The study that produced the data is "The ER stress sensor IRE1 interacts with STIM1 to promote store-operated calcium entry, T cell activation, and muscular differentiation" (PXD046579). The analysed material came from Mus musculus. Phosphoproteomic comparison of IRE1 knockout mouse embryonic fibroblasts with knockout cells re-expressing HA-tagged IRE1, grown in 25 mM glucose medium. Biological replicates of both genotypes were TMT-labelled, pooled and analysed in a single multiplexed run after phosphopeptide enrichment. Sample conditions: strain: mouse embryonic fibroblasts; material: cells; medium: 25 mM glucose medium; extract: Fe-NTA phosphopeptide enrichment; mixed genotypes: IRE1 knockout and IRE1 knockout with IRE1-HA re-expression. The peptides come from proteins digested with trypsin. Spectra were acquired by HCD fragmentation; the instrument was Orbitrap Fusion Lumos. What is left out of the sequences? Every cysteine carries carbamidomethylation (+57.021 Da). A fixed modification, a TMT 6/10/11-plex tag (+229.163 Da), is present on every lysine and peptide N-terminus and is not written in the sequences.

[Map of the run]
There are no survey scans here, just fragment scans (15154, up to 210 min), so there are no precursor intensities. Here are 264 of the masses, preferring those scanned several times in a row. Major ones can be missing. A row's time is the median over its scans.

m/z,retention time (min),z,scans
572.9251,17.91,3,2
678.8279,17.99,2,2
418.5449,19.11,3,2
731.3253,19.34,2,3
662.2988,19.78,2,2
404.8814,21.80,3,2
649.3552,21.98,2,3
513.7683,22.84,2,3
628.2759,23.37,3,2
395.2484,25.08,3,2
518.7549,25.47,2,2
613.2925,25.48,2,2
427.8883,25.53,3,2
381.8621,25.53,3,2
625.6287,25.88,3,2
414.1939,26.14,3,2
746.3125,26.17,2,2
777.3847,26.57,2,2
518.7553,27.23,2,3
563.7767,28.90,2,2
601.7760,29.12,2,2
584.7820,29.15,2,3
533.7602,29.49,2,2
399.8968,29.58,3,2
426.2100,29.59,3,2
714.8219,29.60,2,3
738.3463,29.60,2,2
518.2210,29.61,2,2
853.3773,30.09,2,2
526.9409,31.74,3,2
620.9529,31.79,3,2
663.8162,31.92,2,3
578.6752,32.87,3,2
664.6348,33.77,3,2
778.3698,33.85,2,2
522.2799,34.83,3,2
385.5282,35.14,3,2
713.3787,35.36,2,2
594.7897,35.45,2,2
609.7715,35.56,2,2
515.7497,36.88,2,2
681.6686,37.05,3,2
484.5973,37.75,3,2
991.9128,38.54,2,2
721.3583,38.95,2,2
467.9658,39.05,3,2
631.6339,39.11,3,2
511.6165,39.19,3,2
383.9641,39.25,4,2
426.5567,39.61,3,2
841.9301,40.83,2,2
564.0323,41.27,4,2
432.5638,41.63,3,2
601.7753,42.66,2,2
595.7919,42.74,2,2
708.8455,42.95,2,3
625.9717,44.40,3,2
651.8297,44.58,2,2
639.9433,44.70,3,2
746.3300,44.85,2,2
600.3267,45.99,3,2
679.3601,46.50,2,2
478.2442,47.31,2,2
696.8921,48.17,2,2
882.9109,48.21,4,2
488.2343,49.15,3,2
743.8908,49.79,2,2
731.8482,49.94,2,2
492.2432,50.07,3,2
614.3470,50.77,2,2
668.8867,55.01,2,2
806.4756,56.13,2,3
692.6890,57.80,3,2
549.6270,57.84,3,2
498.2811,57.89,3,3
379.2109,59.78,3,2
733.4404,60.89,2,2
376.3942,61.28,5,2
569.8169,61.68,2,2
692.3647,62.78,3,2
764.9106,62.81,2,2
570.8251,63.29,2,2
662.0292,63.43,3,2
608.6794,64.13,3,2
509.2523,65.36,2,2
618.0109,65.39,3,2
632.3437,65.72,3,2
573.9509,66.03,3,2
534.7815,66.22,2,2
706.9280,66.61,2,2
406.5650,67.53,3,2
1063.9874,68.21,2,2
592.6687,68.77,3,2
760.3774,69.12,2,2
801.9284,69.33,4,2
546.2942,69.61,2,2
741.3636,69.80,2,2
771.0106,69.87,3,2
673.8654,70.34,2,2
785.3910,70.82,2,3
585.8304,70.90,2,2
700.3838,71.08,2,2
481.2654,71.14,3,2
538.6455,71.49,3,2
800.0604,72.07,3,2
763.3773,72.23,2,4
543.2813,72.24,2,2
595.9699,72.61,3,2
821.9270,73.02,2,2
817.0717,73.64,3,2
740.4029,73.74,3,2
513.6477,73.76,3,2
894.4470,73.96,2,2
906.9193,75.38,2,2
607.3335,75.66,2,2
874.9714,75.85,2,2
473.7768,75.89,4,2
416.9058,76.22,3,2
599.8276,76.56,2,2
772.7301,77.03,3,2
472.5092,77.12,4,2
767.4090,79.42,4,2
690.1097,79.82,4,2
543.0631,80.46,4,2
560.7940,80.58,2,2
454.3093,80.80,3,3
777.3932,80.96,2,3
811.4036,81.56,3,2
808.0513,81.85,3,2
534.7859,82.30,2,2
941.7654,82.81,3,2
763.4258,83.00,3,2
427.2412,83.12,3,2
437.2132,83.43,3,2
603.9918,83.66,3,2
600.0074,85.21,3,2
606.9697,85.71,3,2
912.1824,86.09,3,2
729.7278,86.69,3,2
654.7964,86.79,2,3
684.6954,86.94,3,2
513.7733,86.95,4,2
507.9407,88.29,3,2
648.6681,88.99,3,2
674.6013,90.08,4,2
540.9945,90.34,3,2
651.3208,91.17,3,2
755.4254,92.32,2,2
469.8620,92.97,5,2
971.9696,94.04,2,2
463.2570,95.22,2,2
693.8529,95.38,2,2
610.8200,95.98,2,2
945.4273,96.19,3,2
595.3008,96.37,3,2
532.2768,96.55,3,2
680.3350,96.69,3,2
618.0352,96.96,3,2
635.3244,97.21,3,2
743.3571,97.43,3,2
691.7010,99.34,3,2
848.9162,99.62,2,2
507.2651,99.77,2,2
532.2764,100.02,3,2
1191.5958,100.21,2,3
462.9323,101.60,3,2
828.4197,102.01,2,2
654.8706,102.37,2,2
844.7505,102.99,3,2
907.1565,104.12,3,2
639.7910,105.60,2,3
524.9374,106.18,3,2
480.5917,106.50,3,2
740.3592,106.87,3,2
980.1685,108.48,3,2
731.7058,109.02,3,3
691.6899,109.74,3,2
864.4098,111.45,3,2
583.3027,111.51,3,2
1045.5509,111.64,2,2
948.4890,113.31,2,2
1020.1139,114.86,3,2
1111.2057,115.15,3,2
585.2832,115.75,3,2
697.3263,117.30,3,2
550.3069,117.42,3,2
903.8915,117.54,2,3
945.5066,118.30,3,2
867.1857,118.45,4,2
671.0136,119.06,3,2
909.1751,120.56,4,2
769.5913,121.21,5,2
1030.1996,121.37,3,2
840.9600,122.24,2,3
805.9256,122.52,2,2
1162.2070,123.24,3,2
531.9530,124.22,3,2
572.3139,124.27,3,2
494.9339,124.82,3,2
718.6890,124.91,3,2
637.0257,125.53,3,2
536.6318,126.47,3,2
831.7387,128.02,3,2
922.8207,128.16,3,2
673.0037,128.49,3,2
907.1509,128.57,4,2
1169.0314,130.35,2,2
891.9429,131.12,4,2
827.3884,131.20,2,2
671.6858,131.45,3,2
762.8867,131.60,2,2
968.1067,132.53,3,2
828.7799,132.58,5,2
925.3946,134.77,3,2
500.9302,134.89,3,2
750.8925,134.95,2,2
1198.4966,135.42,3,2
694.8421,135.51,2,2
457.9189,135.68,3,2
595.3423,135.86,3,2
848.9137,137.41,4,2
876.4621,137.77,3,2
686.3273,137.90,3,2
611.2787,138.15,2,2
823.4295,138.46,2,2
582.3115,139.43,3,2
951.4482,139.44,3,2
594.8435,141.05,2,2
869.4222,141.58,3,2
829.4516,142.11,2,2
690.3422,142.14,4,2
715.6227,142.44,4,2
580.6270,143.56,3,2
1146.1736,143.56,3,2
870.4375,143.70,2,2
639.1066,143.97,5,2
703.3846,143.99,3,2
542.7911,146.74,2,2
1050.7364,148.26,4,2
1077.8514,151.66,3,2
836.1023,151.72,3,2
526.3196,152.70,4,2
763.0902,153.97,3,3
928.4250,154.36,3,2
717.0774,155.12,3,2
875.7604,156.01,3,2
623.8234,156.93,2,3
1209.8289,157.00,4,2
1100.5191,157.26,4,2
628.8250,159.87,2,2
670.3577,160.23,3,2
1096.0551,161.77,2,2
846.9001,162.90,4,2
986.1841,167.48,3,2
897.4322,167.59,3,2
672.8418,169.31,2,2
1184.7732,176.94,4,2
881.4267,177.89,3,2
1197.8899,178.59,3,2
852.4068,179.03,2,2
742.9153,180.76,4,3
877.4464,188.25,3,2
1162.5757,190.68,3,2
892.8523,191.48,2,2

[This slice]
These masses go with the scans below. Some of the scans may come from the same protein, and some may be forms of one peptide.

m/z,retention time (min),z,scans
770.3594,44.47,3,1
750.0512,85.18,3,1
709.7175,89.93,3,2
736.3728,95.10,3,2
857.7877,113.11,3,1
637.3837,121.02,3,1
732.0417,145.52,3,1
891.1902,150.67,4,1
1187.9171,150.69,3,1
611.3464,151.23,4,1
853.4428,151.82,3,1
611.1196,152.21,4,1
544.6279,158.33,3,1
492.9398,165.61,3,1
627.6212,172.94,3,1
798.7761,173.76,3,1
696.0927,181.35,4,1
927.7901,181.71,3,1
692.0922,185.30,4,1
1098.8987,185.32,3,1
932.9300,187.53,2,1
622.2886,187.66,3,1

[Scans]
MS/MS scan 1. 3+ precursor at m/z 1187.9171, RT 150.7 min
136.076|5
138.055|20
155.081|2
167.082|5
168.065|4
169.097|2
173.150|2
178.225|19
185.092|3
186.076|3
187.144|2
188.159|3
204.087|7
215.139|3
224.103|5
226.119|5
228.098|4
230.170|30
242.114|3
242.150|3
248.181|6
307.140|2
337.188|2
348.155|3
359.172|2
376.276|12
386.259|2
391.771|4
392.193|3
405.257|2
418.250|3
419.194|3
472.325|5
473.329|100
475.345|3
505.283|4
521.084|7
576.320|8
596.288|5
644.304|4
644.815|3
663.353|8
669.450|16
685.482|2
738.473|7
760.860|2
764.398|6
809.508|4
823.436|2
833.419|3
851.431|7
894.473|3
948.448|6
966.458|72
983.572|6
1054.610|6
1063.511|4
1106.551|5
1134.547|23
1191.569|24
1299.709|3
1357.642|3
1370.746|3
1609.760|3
Annotation: 473.329 y2; 966.458 b8; 230.170 tag ion; 1191.569 b11; 1134.547 b10; 669.450 y4; 376.276 y1; 663.353 b5; 576.320 b4; 738.473 y5-H3PO4; 851.431 b7; 764.398 b6; 948.448 b8-H2O; 983.572 y8-H3PO4; 1054.610 y9-H3PO4; 1106.551 a10; 226.119 internal-PAG; 224.103 internal-GPS-H2O; 167.082 internal-PS-H2O; 136.076 imm Y; 809.508 y6-H3PO4; 1063.511 b9; 505.283 b3; 1357.642 b13-H2O; 418.250 b2; 1609.760 b15; 833.419 b7-H2O; 1299.709 y12-H3PO4; 242.114 internal-GPS; 185.092 internal-PS; 242.150 internal-LQ; 419.194 internal-PSYA; 1370.746 y13-H3PO4; 348.155 internal-PSY; 215.139 internal-TL; 823.436 a7; 405.257 y6-H3PO4 2+; 155.081 internal-GP; 187.144 internal-TL-CO; 169.097 internal-PA
Assignment: TSSASTSDPAGPSYAAATLQASSAASSAS(+79.97)PVPK
Match probability: 0.99
Source protein: DNA repair protein XRCC1 (Xrcc1, Q60596)

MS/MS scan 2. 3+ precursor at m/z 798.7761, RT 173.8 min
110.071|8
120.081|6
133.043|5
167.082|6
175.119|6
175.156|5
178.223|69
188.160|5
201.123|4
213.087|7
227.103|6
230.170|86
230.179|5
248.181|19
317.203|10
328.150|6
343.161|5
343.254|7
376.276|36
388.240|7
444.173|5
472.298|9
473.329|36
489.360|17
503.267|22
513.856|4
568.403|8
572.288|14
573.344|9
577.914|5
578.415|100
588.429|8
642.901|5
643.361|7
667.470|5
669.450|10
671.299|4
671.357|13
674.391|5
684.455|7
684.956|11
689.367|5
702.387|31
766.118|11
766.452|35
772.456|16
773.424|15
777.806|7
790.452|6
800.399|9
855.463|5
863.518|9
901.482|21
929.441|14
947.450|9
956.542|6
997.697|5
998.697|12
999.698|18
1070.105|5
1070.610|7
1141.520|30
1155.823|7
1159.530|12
Annotation: 578.415 y6 2+; 230.170 tag ion; 376.276 y1; 1141.520 b9-H3PO4; 503.267 b3; 489.360 y2; 929.441 b7-H3PO4; 572.288 b4-H3PO4; 671.357 b5-H3PO4; 766.118 parent-H3PO4 3+; 684.956 y8 2+ isotope; 317.203 b1; 800.399 b6-H3PO4; 588.429 y3; 568.403 internal-PLK; 684.455 y8 2+; 388.240 b2; 1155.823 y6; 667.470 internal-PLKV
Assignment: SADS(+79.97)VEEPDPLKVIK
Match probability: 0.99
Source protein: Junctional cadherin 5-associated protein (Jcad, Q5DTX6)

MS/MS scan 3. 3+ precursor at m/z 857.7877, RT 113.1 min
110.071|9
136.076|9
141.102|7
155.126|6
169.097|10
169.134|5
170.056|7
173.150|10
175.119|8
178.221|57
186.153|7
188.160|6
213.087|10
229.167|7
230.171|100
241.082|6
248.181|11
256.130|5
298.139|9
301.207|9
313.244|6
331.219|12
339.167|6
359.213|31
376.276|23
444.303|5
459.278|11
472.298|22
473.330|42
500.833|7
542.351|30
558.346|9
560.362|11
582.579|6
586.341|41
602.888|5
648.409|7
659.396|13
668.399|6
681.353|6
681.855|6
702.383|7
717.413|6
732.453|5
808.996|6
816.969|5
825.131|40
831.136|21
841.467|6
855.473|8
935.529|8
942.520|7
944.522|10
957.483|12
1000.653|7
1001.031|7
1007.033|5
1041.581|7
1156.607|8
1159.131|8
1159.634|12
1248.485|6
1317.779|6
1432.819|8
Annotation: 230.171 tag ion; 473.330 y2; 586.341 b3; 825.131 parent-H3PO4 3+; 359.213 b1; 542.351 y3-H3PO4; 376.276 y1; 472.298 b2; 659.396 y8-H3PO4 2+; 331.219 a1; 944.522 y14-H3PO4 2+; 558.346 a3; 1432.819 y9-H3PO4; 1156.607 b9; 500.833 y5-H3PO4 2+; 1001.031 b15-H3PO4 2+; 1000.653 y5-H3PO4; 942.520 b7; 1041.581 b8; 841.467 b6; 1317.779 y8-H3PO4; 444.303 a2; 816.969 y11-H3PO4 2+; 256.130 internal-PSA
Assignment: EINPSATVDSTETKS(+79.97)PK
Match probability: 0.70
Close rivals: EINPSATVDSTET(+79.97)KSPK, 0.25
Positional isomers that this scan does not fully resolve.
Source protein: Serine/threonine-protein kinase Nek1 (Nek1, P51954)

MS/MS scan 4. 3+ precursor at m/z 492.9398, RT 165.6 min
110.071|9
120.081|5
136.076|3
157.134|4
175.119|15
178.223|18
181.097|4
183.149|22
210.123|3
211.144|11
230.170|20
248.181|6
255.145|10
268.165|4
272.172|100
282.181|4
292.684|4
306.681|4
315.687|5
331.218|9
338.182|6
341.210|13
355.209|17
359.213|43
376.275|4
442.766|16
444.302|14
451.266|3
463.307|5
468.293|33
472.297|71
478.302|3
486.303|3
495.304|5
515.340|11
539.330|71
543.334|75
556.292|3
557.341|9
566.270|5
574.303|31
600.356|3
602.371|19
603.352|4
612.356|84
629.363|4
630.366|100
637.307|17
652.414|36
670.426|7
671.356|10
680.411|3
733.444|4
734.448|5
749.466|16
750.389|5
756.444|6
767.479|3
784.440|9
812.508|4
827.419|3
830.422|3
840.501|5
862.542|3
Annotation: 630.366 b4; 272.172 y2; 612.356 b4-H2O; 543.334 b3; 539.330 y5-H3PO4; 472.297 b2; 359.213 b1; 652.414 y6-H3PO4; 468.293 y4-H3PO4; 183.149 internal-PL-CO; 230.170 tag ion; 602.371 a4; 355.209 y3-H3PO4; 637.307 y5; 749.466 y7-H3PO4; 175.119 y1; 444.302 a2; 515.340 a3; 211.144 internal-PL; 255.145 y2-NH3; 331.218 a1; 566.270 y4; 840.501 b6; 750.389 y6; 282.181 internal-PLA; 812.508 a6; 830.422 y7-NH3
Assignment: ELASPLALT(+79.97)PR
Match probability: 0.99
Source protein: Nuclear pore membrane glycoprotein 210 (Nup210, Q9QY81)

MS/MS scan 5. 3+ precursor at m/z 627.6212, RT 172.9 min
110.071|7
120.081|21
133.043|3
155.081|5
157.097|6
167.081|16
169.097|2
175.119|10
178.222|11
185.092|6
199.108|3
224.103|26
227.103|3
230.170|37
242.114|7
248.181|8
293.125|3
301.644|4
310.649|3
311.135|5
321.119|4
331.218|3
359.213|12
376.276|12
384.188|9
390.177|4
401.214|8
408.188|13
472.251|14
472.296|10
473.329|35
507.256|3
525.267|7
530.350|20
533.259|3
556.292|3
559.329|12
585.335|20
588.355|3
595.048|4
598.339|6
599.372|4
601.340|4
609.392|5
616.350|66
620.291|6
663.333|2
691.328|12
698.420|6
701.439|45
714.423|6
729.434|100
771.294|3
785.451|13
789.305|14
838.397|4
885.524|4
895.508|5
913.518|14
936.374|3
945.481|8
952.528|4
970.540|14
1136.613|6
Annotation: 230.170 tag ion; 120.081 imm F; 585.335 y5; 789.305 b5; 472.251 y4; 785.451 y7; 691.328 b5-H3PO4; 175.119 y1; 384.188 y3-NH3; 401.214 y3; 945.481 y8; 620.291 b4-H3PO4; 698.420 y6; 838.397 b6-H3PO4; 133.043 imm C(cam); 771.294 b5-H2O; 936.374 b6; 533.259 b3-H3PO4
Assignment: SM(+15.99)S(+79.97)SAFCSLLAPER
Match probability: 0.65
Close rivals: S(+79.97)M(+15.99)SSAFCSLLAPER, 0.25; SM(+15.99)SS(+79.97)AFCSLLAPER, 0.10
Positional isomers that this scan does not fully resolve.
Source protein: Ras and Rab interactor 1 (Rin1, Q921Q7)

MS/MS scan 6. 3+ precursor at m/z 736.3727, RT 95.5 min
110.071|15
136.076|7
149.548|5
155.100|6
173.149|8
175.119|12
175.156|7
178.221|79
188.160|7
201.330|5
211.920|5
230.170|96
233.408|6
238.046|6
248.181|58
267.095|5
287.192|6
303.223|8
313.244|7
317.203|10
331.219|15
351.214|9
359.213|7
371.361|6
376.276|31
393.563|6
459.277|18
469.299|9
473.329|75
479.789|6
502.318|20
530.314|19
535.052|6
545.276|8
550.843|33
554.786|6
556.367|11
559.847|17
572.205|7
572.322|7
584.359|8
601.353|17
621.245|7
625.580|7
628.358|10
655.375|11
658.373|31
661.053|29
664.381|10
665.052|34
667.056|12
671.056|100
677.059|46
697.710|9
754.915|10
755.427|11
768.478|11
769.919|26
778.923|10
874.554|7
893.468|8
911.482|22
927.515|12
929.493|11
Annotation: 230.170 tag ion; 473.329 y2; 550.843 y8-H3PO4 2+; 658.373 b5; 376.276 y1; 911.482 b8-H3PO4; 502.318 a3; 530.314 b3; 459.277 b2; 601.353 b4; 331.219 b1; 755.427 b6; 556.367 y3-H3PO4; 351.214 internal-PPR; 303.223 a1
Assignment: TQAAGPSS(+79.97)PPRPPT(+79.97)PK
Match probability: 0.80
Close rivals: TQAAGPS(+79.97)SPPRPPT(+79.97)PK, 0.15
Positional isomers that this scan does not fully resolve.
Source protein: DNA repair protein XRCC1 (Xrcc1, Q60596)

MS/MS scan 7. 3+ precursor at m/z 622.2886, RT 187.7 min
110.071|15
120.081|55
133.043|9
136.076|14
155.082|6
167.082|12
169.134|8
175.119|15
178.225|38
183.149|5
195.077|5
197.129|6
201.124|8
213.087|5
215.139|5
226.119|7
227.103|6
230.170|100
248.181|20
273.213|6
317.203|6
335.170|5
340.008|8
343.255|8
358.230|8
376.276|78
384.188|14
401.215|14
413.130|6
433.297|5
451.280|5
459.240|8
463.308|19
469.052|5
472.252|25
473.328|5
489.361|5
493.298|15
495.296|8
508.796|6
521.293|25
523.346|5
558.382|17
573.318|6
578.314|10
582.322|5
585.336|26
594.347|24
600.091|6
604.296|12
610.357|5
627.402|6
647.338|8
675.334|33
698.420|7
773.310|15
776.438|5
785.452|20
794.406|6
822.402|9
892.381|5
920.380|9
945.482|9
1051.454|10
Annotation: 230.170 tag ion; 120.081 imm F; 675.334 b5-H3PO4; 585.336 y5; 472.252 y4; 785.452 y7; 175.119 y1; 773.310 b5; 401.215 y3; 384.188 y3-NH3; 604.296 b4-H3PO4; 133.043 imm C(cam); 945.482 y8; 822.402 b6-H3PO4; 920.380 b6; 698.420 y6; 317.203 b1; 892.381 a6
Assignment: SMS(+79.97)SAFCSLLAPER
Match probability: 0.60
Close rivals: SMSS(+79.97)AFCSLLAPER, 0.35
Positional isomers that this scan does not fully resolve.
Source protein: Ras and Rab interactor 1 (Rin1, Q921Q7)

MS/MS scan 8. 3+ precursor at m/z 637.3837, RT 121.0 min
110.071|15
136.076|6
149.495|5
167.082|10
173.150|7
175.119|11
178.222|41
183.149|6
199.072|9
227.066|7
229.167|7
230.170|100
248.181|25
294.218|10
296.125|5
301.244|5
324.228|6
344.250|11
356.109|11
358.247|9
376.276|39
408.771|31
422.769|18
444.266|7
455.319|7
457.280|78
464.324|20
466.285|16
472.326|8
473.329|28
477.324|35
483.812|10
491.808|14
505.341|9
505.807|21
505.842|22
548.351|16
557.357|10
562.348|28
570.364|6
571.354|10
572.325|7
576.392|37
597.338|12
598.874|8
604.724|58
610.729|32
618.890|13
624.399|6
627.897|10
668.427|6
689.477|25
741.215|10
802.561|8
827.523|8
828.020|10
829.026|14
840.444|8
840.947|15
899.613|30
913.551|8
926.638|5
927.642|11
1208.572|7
Annotation: 230.170 tag ion; 457.280 b4-H3PO4 2+; 604.724 parent-H3PO4 3+; 376.276 y1; 576.392 y3; 477.324 y2; 899.613 y6; 562.348 b6-H3PO4 2+; 689.477 y4; 505.807 b5-H3PO4 2+; 422.769 b3 2+; 618.890 b7-H3PO4 2+; 294.218 b1 2+; 358.247 b2 2+; 802.561 y5; 913.551 b4-H3PO4; 324.228 internal-PLL; 668.427 b8-H3PO4 2+
Assignment: KQES(+79.97)PLLVTK
Match probability: 0.99
Source protein: Run domain Beclin-1-interacting and cysteine-rich domain-containing protein (Rubcn, Q80U62)

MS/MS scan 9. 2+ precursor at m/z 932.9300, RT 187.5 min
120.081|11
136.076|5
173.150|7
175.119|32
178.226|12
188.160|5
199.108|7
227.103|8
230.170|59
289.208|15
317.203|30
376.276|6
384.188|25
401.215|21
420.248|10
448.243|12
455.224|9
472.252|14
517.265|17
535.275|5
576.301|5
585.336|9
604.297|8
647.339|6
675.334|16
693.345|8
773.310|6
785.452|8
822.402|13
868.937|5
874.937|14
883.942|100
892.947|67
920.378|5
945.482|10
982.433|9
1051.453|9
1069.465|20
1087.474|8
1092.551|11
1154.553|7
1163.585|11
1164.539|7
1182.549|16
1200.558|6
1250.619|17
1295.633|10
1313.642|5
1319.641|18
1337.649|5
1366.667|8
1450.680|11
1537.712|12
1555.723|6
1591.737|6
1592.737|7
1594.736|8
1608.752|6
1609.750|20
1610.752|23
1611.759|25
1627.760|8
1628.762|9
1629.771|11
Annotation: 883.942 parent-H3PO4 2+; 230.170 tag ion; 175.119 y1; 317.203 b1; 384.188 y3-NH3; 401.215 y3; 1069.465 b8-H3PO4; 1319.641 y12-H3PO4; 1250.619 y11; 517.265 b3-H3PO4; 675.334 b5-H3PO4; 1182.549 b9-H3PO4; 289.208 a1; 472.252 y4; 822.402 b6-H3PO4; 448.243 b2; 1450.680 y13-H3PO4; 1163.585 y10; 1092.551 y9; 120.081 imm F; 1295.633 b10-H3PO4; 420.248 a2; 945.482 y8; 585.336 y5; 455.224 y4-NH3; 982.433 b7-H3PO4; 227.103 internal-PE; 604.297 b4-H3PO4; 785.452 y7; 1366.667 b11-H3PO4; 199.108 internal-PE-CO; 773.310 b5; 920.378 b6
Assignment: SMS(+79.97)SAFCSLLAPER
Match probability: 0.80
Close rivals: SMSS(+79.97)AFCSLLAPER, 0.20
Positional isomers that this scan does not fully resolve.
Source protein: Ras and Rab interactor 1 (Rin1, Q921Q7)

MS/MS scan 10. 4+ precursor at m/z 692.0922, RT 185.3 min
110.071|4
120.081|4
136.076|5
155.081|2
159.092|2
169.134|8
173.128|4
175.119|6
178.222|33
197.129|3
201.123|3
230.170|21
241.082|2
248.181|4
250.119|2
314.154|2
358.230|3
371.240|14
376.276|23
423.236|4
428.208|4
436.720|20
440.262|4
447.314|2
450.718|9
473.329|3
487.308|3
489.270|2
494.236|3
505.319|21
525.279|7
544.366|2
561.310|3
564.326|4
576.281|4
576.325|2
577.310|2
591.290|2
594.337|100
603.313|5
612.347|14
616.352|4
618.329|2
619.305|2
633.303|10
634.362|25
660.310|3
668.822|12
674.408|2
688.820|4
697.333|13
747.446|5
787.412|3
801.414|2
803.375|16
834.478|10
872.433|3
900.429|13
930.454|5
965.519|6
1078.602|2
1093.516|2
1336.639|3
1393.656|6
Annotation: 634.362 y3; 376.276 y1; 230.170 tag ion; 505.319 y2; 803.375 b5-H3PO4; 900.429 b6-H3PO4; 834.478 y5; 1393.656 b12-H3PO4; 965.519 y6; 747.446 y4; 603.313 b3; 616.352 y3-H2O; 494.236 internal-PPGNAG; 487.308 y2-H2O; 358.230 b1; 1336.639 b11-H3PO4; 489.270 b2; 1078.602 y7
Assignment: QMNMS(+79.97)PPPGNAGPVIMSLEEK
Match probability: 0.99
Source protein: Polyadenylate-binding protein 2 (Pabpn1, Q8CCS6)

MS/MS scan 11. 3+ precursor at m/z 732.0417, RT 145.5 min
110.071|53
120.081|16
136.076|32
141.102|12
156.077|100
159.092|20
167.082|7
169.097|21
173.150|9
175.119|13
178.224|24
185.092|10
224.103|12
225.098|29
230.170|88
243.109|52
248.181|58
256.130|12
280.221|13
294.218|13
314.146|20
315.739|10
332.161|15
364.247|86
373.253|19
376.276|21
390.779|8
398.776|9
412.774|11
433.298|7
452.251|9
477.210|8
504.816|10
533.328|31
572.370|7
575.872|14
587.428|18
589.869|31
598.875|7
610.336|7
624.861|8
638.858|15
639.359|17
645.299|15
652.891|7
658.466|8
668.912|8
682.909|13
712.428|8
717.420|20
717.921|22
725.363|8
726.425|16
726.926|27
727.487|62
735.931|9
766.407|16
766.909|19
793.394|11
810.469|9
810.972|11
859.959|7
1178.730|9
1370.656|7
Annotation: 156.077 y1; 230.170 tag ion; 364.247 b3-H3PO4 2+; 727.487 b3-H3PO4; 110.071 imm H; 243.109 y2; 136.076 imm Y; 533.328 b7-H3PO4 2+; 589.869 b8-H3PO4 2+; 225.098 y2-H2O; 726.926 b10-H3PO4 2+ isotope; 169.097 internal-PA; 314.146 y3; 159.092 imm W; 766.909 b10-H2O 2+ isotope; 587.428 b1; 639.359 b8 2+ isotope; 726.425 b10-H3PO4 2+; 766.407 b10-H2O 2+; 638.858 b8 2+; 332.161 internal-PAY; 645.299 y6; 294.218 b1 2+; 682.909 b9-H3PO4 2+; 256.130 internal-SPA; 141.102 internal-PA-CO; 412.774 b4-H3PO4 2+; 810.972 b12-H3PO4 2+ isotope; 504.816 b6-H3PO4 2+; 185.092 internal-PS; 452.251 internal-PPSGL; 810.469 b12-H3PO4 2+; 1178.730 b8-H3PO4; 477.210 y4; 658.466 b2; 167.082 internal-PS-H2O
Assignment: KAS(+79.97)PPSGLWSPAYASH
Match probability: 0.98
Source protein: Nuclear pore membrane glycoprotein 210 (Nup210, Q9QY81)

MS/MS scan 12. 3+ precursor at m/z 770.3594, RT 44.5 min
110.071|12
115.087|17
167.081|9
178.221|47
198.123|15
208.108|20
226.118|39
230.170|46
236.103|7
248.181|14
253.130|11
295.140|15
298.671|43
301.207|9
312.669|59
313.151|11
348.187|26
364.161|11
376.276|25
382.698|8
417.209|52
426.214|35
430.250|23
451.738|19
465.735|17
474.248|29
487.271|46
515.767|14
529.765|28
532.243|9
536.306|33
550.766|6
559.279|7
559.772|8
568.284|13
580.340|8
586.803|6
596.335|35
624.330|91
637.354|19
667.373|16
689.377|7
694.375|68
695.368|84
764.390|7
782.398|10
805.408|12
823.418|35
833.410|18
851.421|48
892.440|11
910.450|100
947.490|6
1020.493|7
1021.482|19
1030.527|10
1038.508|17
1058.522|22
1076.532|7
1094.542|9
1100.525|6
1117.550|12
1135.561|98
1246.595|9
Annotation: 910.450 y6; 1135.561 y8; 624.330 b4; 695.368 b5; 694.375 y4; 312.669 b4 2+; 851.421 b7-H3PO4; 487.271 b3; 230.170 tag ion; 226.118 internal-PQ; 596.335 a4; 426.214 b7-H3PO4 2+; 823.418 y5; 536.306 y2; 348.187 b5 2+; 376.276 y1; 430.250 b2; 1021.482 y7-NH3; 637.354 y3; 1038.508 y7; 667.373 a5; 198.123 internal-PQ-CO; 295.140 internal-PQS-H2O; 568.284 y8 2+; 805.408 y5-H2O; 110.071 imm H; 1117.550 y8-H2O; 892.440 y6-H2O; 313.151 internal-PQS; 782.398 b6; 301.207 b1; 1246.595 y9-NH3; 559.772 y8-NH3 2+; 382.698 b6-H2O 2+; 1020.493 y7-H2O; 764.390 b6-H2O; 1076.532 b9-H3PO4; 559.279 y8-H2O 2+
Assignment: AEGHASS(+79.97)PQPQSEGTCK
Match probability: 0.85
Close rivals: AEGHAS(+79.97)SPQPQSEGTCK, 0.10
Positional isomers that this scan does not fully resolve.
Source protein: Junctional cadherin 5-associated protein (Jcad, Q5DTX6)

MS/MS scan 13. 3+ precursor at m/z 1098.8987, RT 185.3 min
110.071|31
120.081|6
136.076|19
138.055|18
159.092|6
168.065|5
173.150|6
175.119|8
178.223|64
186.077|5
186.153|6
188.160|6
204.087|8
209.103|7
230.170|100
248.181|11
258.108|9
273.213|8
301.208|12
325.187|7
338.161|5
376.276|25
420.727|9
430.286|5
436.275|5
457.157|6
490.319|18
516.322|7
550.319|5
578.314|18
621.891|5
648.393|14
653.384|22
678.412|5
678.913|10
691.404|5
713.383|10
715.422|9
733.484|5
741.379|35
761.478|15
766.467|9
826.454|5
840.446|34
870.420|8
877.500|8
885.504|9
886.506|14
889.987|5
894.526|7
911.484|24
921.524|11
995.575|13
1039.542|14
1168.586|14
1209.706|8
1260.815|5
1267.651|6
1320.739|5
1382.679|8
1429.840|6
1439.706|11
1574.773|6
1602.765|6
Annotation: 230.170 tag ion; 741.379 b4; 840.446 b5; 110.071 imm H; 376.276 y1; 911.484 b6; 653.384 y3; 136.076 imm Y; 578.314 b3; 490.319 y2; 1039.542 b7; 1168.586 b8; 995.575 y6; 301.208 b1; 1439.706 b11; 713.383 a4; 766.467 y4; 258.108 internal-QE; 273.213 a1; 1209.706 y8; 877.500 y5-NH3; 1382.679 b10; 870.420 b13 2+; 209.103 internal-HA; 894.526 y5; 1574.773 a12; 1602.765 b12; 120.081 imm F; 1267.651 b9; 550.319 a3; 436.275 a2; 1320.739 y9-NH3
Assignment: AYNYVAQEVDGYHAFQTLTQIYNK
Match probability: 0.99
Source protein: UDP-glucose:glycoprotein glucosyltransferase 1 (Uggt1, Q6P5E4)

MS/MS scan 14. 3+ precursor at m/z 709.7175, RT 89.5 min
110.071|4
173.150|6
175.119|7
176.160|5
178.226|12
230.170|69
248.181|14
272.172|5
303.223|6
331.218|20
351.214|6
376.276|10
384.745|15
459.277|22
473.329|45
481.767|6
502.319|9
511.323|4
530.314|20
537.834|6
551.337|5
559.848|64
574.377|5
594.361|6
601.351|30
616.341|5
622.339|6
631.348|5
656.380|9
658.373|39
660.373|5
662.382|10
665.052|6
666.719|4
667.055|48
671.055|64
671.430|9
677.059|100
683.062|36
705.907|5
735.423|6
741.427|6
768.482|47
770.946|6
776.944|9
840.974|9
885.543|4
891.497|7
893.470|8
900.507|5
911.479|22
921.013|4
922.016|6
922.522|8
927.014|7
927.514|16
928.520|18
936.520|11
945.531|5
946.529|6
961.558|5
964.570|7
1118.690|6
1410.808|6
Annotation: 677.059 parent-H3PO4 3+; 230.170 tag ion; 559.848 y8 2+; 768.482 y5; 473.329 y2; 658.373 b5; 601.351 b4; 911.479 b8-H3PO4; 459.277 b2; 530.314 b3; 331.218 b1; 384.745 y5 2+; 376.276 y1; 502.319 a3; 671.430 y4; 303.223 a1; 351.214 internal-PPR; 594.361 y9-H3PO4 2+; 1118.690 y8; 574.377 y3; 631.348 b11-H3PO4 2+; 551.337 y8-NH3 2+; 511.323 y7 2+
Assignment: TQAAGPSS(+79.97)PPRPPTPK
Match probability: 0.95
Source protein: DNA repair protein XRCC1 (Xrcc1, Q60596)

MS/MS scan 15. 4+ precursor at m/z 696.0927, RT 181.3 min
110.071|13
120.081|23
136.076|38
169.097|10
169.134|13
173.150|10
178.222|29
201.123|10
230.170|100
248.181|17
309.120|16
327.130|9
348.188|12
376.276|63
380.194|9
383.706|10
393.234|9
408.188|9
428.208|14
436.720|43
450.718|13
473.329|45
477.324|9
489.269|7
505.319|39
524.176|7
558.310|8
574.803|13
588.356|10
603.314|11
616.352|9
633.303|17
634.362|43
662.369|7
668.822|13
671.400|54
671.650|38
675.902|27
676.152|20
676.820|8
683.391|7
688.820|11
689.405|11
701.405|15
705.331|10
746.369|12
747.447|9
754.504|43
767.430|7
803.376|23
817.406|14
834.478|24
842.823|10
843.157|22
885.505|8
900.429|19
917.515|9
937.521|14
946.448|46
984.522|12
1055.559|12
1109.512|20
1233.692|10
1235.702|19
Against scan 10, this peptide measures about 16.00 Da heavier. The peaks in common include that scan's b2, b3, y1, y2, y3, y4 and y5.
Annotation: 230.170 tag ion; 376.276 y1; 634.362 y3; 505.319 y2; 834.478 y5; 803.376 b5-H3PO4; 900.429 b6-H3PO4; 603.314 b3; 917.515 y6-CH4SO; 616.352 y3-H2O; 747.447 y4; 489.269 b2
Assignment: QMNMS(+79.97)PPPGNAGPVIM(+15.99)SLEEK
Match probability: 0.90
Source protein: Polyadenylate-binding protein 2 (Pabpn1, Q8CCS6)

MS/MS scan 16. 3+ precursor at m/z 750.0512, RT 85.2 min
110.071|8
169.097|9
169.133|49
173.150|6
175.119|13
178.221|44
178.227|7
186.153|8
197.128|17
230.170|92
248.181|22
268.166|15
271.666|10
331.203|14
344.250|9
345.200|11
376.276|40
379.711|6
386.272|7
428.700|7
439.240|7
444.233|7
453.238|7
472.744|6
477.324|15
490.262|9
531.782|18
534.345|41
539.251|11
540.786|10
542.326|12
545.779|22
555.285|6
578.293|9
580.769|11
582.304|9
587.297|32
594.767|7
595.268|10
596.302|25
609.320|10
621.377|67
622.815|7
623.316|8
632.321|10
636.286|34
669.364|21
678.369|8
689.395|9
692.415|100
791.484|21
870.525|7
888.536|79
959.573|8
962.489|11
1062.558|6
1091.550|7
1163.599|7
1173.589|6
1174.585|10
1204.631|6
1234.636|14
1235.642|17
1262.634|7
Annotation: 692.415 y5; 230.170 tag ion; 888.536 y7; 621.377 y4; 169.133 internal-PV-CO; 534.345 y3; 376.276 y1; 636.286 b9-H2O 2+; 596.302 b9-H3PO4 2+; 545.779 b8-H3PO4 2+; 791.484 y6; 197.128 internal-PV; 477.324 y2; 268.166 internal-APV; 542.326 b3-H3PO4; 345.200 b4-H3PO4 2+; 962.489 b7-H3PO4; 271.666 b3-H3PO4 2+; 595.268 b8 2+ isotope; 689.395 b4-H3PO4; 169.097 internal-AP; 959.573 y8; 594.767 b8 2+; 453.238 b6-H3PO4 2+; 870.525 y7-H2O; 386.272 b1; 428.700 b5-H2O 2+; 1262.634 b10-H3PO4
Assignment: RSS(+79.97)FSEGQTAPVASGTK
Match probability: 0.55
Close rivals: RS(+79.97)SFSEGQTAPVASGTK, 0.45
Positional isomers that this scan does not fully resolve.
Source protein: Run domain Beclin-1-interacting and cysteine-rich domain-containing protein (Rubcn, Q80U62)

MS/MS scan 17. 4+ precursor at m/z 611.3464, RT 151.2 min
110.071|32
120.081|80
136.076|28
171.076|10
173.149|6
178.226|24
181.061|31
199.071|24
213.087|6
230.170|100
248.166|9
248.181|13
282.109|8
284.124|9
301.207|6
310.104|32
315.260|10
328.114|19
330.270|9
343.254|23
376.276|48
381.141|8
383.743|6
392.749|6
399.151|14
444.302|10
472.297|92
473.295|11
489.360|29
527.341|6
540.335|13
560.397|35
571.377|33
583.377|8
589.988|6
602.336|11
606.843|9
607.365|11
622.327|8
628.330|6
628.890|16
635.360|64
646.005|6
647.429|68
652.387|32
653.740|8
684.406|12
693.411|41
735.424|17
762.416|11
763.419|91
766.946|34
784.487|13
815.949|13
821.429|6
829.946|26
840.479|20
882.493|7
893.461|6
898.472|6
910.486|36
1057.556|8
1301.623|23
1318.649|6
Annotation: 230.170 tag ion; 472.297 b2; 763.419 b4; 120.081 imm F; 647.429 y4; 635.360 b3; 376.276 y1; 693.411 y8 2+; 910.486 b5; 560.397 y3; 766.946 y9 2+; 571.377 y6 2+; 110.071 imm H; 489.360 y2; 136.076 imm Y; 829.946 b9 2+; 1301.623 b8; 343.254 b1; 840.479 y10 2+; 735.424 a4; 628.890 y7 2+; 784.487 y5; 684.406 y8-H2O 2+; 607.365 a3; 602.336 internal-EDK; 473.295 internal-DK; 315.260 a1; 444.302 a2; 606.843 parent-H2O 4+; 1057.556 b6; 882.493 a5; 821.429 b9-NH3 2+; 893.461 b5-NH3; 628.330 b11 3+; 898.472 b10 2+; 383.743 y5-H2O 2+; 392.749 y5 2+
Assignment: IEYQFFEDKHSAIK
Match probability: 0.99
Source protein: UDP-glucose:glycoprotein glucosyltransferase 1 (Uggt1, Q6P5E4)

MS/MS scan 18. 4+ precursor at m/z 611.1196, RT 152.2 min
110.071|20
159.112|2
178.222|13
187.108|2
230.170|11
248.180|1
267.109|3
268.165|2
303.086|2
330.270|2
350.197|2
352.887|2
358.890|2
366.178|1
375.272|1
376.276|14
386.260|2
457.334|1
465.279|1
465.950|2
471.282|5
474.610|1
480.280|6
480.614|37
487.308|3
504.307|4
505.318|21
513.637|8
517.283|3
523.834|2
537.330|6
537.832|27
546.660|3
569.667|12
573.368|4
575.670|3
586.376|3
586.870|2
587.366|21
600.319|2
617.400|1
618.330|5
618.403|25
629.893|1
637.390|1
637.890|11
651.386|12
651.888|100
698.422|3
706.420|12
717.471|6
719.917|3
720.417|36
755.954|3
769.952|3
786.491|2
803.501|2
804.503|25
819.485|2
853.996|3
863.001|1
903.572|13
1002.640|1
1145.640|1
Annotation: 651.888 b8 2+; 480.614 b9 3+; 720.417 b9 2+; 537.832 b6 2+; 618.403 y3; 804.503 y5; 587.366 b7 2+; 505.318 y2; 110.071 imm H; 376.276 y1; 903.572 y6; 230.170 tag ion; 513.637 b10 3+; 717.471 y4; 618.330 b4; 487.308 y2-H2O; 575.670 b12 3+; 517.283 b3; 853.996 b12-H2O 2+; 546.660 b11 3+; 267.109 internal-EH; 769.952 b10 2+; 586.376 internal-KVE; 187.108 internal-VS; 819.485 b11 2+; 159.112 internal-VS-CO; 600.319 b4-H2O; 786.491 y5-H2O; 863.001 b12 2+; 1002.640 y7; 457.334 internal-VK; 366.178 internal-VEH
Assignment: TGETVKVEHVVSVLEK
Match probability: 0.99
Source protein: UDP-glucose:glycoprotein glucosyltransferase 1 (Uggt1, Q6P5E4)

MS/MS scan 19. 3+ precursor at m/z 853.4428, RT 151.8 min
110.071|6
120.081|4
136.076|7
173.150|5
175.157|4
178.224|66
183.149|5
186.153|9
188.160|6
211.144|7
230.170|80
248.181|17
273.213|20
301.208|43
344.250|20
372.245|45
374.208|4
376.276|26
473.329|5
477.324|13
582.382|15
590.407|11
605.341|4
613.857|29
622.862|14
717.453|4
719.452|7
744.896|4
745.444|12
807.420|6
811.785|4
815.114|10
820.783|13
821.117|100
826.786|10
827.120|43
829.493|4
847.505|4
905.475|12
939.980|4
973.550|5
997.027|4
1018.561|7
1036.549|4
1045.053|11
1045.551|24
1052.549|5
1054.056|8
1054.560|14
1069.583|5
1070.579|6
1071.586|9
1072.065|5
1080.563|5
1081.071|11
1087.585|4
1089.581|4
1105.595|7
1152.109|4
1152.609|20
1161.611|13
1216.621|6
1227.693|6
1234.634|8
Annotation: 230.170 tag ion; 372.245 b2; 301.208 b1; 613.857 y9-H3PO4 2+; 376.276 y1; 1045.551 y16-H3PO4 2+ isotope; 344.250 a2; 273.213 a1; 582.382 b4; 477.324 y2; 820.783 parent-H3PO4 3+; 745.444 b5; 905.475 b6; 1045.053 y16-H3PO4 2+; 1081.071 y17-H3PO4 2+ isotope; 590.407 y3; 1234.634 b9; 1105.595 b8; 719.452 y4; 1018.561 b7; 136.076 imm Y; 807.420 b13-H3PO4 2+; 1216.621 b9-H2O; 1080.563 y17-H3PO4 2+; 973.550 y7-H3PO4; 847.505 y5; 829.493 y5-H2O; 374.208 internal-PLY; 1087.585 b8-H2O; 717.453 a5; 939.980 y14-H3PO4 2+
Assignment: AAPLYCLSEPRGS(+79.97)QELTK
Match probability: 0.95
Source protein: Junctional cadherin 5-associated protein (Jcad, Q5DTX6)

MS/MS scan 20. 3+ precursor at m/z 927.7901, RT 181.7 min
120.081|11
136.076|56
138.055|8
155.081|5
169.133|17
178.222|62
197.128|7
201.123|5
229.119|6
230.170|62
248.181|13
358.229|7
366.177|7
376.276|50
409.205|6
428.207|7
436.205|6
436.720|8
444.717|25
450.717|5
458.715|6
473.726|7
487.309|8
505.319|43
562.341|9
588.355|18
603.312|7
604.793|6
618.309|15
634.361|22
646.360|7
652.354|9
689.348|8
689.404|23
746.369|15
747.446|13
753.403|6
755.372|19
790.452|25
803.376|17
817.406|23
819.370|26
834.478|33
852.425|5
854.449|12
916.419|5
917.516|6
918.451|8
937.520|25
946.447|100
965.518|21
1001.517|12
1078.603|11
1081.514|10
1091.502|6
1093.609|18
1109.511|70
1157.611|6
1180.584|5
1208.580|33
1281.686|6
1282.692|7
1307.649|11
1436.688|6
The same neutral mass as scan 15, in a different charge state and at about the same time. A modification may sit on another residue here, which would move the fragments between the two sites. Recurring here: scan 15's b3, y1, y2, y3, y4 and y5.
Annotation: 230.170 tag ion; 376.276 y1; 505.319 y2; 834.478 y5; 819.370 b5-H3PO4; 634.361 y3; 965.518 y6; 747.446 y4; 1078.603 y7; 1081.514 y18-NH3 2+; 487.309 y2-H2O; 358.229 b1; 366.177 internal-PPGN; 603.312 b3; 916.419 b6-H3PO4
Assignment: QMNM(+15.99)S(+79.97)PPPGNAGPVIMSLEEK
Match probability: 0.95
Source protein: Polyadenylate-binding protein 2 (Pabpn1, Q8CCS6)

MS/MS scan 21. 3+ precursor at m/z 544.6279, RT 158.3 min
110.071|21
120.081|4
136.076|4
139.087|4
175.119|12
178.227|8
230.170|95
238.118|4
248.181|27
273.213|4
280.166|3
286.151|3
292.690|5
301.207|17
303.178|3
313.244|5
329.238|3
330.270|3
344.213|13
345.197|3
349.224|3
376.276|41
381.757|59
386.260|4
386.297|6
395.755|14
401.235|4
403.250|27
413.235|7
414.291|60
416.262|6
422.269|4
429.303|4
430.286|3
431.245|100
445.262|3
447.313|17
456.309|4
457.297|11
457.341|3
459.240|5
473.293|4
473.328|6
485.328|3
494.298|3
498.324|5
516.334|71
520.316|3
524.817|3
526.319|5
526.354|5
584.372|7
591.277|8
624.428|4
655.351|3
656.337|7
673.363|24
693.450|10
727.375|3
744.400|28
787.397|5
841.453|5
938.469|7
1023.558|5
Annotation: 230.170 tag ion; 414.291 b2; 744.400 y6; 673.363 y5; 301.207 b1; 175.119 y1; 693.450 b5-H3PO4; 656.337 y5-NH3; 386.297 a2; 416.262 y3; 1023.558 y9-H3PO4; 841.453 y7; 273.213 a1; 624.428 b4; 286.151 y2-NH3; 655.351 y5-H2O; 303.178 y2; 727.375 y6-NH3
Assignment: ALPLS(+79.97)PAQELQR
Match probability: 0.99
Source protein: Ras and Rab interactor 1 (Rin1, Q921Q7)

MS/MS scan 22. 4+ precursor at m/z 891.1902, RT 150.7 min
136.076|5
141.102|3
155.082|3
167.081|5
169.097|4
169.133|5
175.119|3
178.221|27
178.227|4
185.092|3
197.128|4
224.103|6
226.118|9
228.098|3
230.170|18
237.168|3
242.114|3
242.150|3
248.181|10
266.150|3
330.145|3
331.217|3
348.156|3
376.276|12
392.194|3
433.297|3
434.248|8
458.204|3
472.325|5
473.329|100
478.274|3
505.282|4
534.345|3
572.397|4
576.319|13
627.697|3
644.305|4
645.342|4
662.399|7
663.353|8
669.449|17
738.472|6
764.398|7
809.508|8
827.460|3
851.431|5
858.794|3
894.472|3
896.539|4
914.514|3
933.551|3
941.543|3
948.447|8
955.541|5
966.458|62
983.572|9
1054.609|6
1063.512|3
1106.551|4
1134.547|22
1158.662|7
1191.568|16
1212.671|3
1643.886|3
Same neutral mass as scan 1, at another charge and at about the same time. Recurring here: scan 1's b7, b8, b9, b10, b11, y1, y2 and y4.
Annotation: 473.329 y2; 966.458 b8; 1134.547 b10; 230.170 tag ion; 669.449 y4; 1191.568 b11; 576.319 b4; 376.276 y1; 983.572 y8-H3PO4; 226.118 internal-PAG; 948.447 b8-H2O; 809.508 y6-H3PO4; 663.353 b5; 764.398 b6; 1054.609 y9-H3PO4; 224.103 internal-GPS-H2O; 738.472 y5-H3PO4; 167.081 internal-PS-H2O; 851.431 b7; 169.133 internal-PV-CO; 136.076 imm Y; 896.539 y7-H3PO4; 169.097 internal-PA; 197.128 internal-PV; 1106.551 a10; 505.282 b3; 645.342 b5-H2O; 572.397 y3; 185.092 internal-PS; 242.150 internal-LQ; 330.145 internal-PSY-H2O; 242.114 internal-GPS; 1063.512 b9; 237.168 y2 2+; 348.156 internal-PSY; 155.082 internal-GP; 141.102 internal-PA-CO; 1212.671 y11-H3PO4; 331.217 b1
Assignment: TSSASTSDPAGPSYAAATLQASSAASSAS(+79.97)PVPK
Match probability: 0.99
Source protein: DNA repair protein XRCC1 (Xrcc1, Q60596)

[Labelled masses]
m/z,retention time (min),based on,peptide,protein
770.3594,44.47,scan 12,AEGHASS(+79.97)PQPQSEGTCK (site uncertain),Jcad
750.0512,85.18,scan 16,RSS(+79.97)FSEGQTAPVASGTK (site uncertain),Rubcn
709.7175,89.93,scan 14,TQAAGPSS(+79.97)PPRPPTPK,Xrcc1
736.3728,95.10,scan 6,TQAAGPSS(+79.97)PPRPPT(+79.97)PK (site uncertain),Xrcc1
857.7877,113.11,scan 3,EINPSATVDSTETKS(+79.97)PK (site uncertain),Nek1
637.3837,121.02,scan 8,KQES(+79.97)PLLVTK,Rubcn
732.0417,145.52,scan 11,KAS(+79.97)PPSGLWSPAYASH,Nup210
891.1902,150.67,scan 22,TSSASTSDPAGPSYAAATLQASSAASSAS(+79.97)PVPK,Xrcc1
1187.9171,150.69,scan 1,TSSASTSDPAGPSYAAATLQASSAASSAS(+79.97)PVPK,Xrcc1
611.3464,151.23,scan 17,IEYQFFEDKHSAIK,Uggt1
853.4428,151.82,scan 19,AAPLYCLSEPRGS(+79.97)QELTK,Jcad
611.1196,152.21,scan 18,TGETVKVEHVVSVLEK,Uggt1
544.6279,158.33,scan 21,ALPLS(+79.97)PAQELQR,Rin1
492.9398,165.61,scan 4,ELASPLALT(+79.97)PR,Nup210
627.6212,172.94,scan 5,SM(+15.99)S(+79.97)SAFCSLLAPER (site uncertain),Rin1
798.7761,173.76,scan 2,SADS(+79.97)VEEPDPLKVIK,Jcad
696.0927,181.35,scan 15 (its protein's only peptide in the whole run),QMNMS(+79.97)PPPGNAGPVIM(+15.99)SLEEK,Pabpn1 (rests on one peptide)
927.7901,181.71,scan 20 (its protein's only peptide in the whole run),QMNM(+15.99)S(+79.97)PPPGNAGPVIMSLEEK,Pabpn1 (rests on one peptide)
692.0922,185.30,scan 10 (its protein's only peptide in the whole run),QMNMS(+79.97)PPPGNAGPVIMSLEEK,Pabpn1 (rests on one peptide)
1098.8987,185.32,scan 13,AYNYVAQEVDGYHAFQTLTQIYNK,Uggt1
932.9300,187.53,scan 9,SMS(+79.97)SAFCSLLAPER (site uncertain),Rin1
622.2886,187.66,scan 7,SMS(+79.97)SAFCSLLAPER (site uncertain),Rin1

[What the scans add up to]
- Scans 1, 6, 14 and 22: 2 peptides of DNA repair protein XRCC1 (Xrcc1, Q60596). These scans cover residues 200-232 and 439-454 of its 631 residues.
- Scans 2, 12 and 19: 3 peptides of Junctional cadherin 5-associated protein (Jcad, Q5DTX6). These scans cover residues 537-553, 968-985 and 1245-1259 of its 1320 residues.
- Scans 4 and 11: 2 peptides of Nuclear pore membrane glycoprotein 210 (Nup210, Q9QY81). These scans cover residues 1836-1846 and 1871-1886 of its 1886 residues.
- Scans 5, 7, 9 and 21: 2 peptides of Ras and Rab interactor 1 (Rin1, Q921Q7). These scans cover residues 338-351 and 586-597 of its 763 residues.
- Scans 8 and 16: 2 peptides of Run domain Beclin-1-interacting and cysteine-rich domain-containing protein (Rubcn, Q80U62). These scans cover residues 195-204 and 388-404 of its 956 residues.
- Scans 13, 17 and 18: 3 peptides of UDP-glucose:glycoprotein glucosyltransferase 1 (Uggt1, Q6P5E4). These scans cover residues 554-577, 580-595 and 964-977 of its 1551 residues.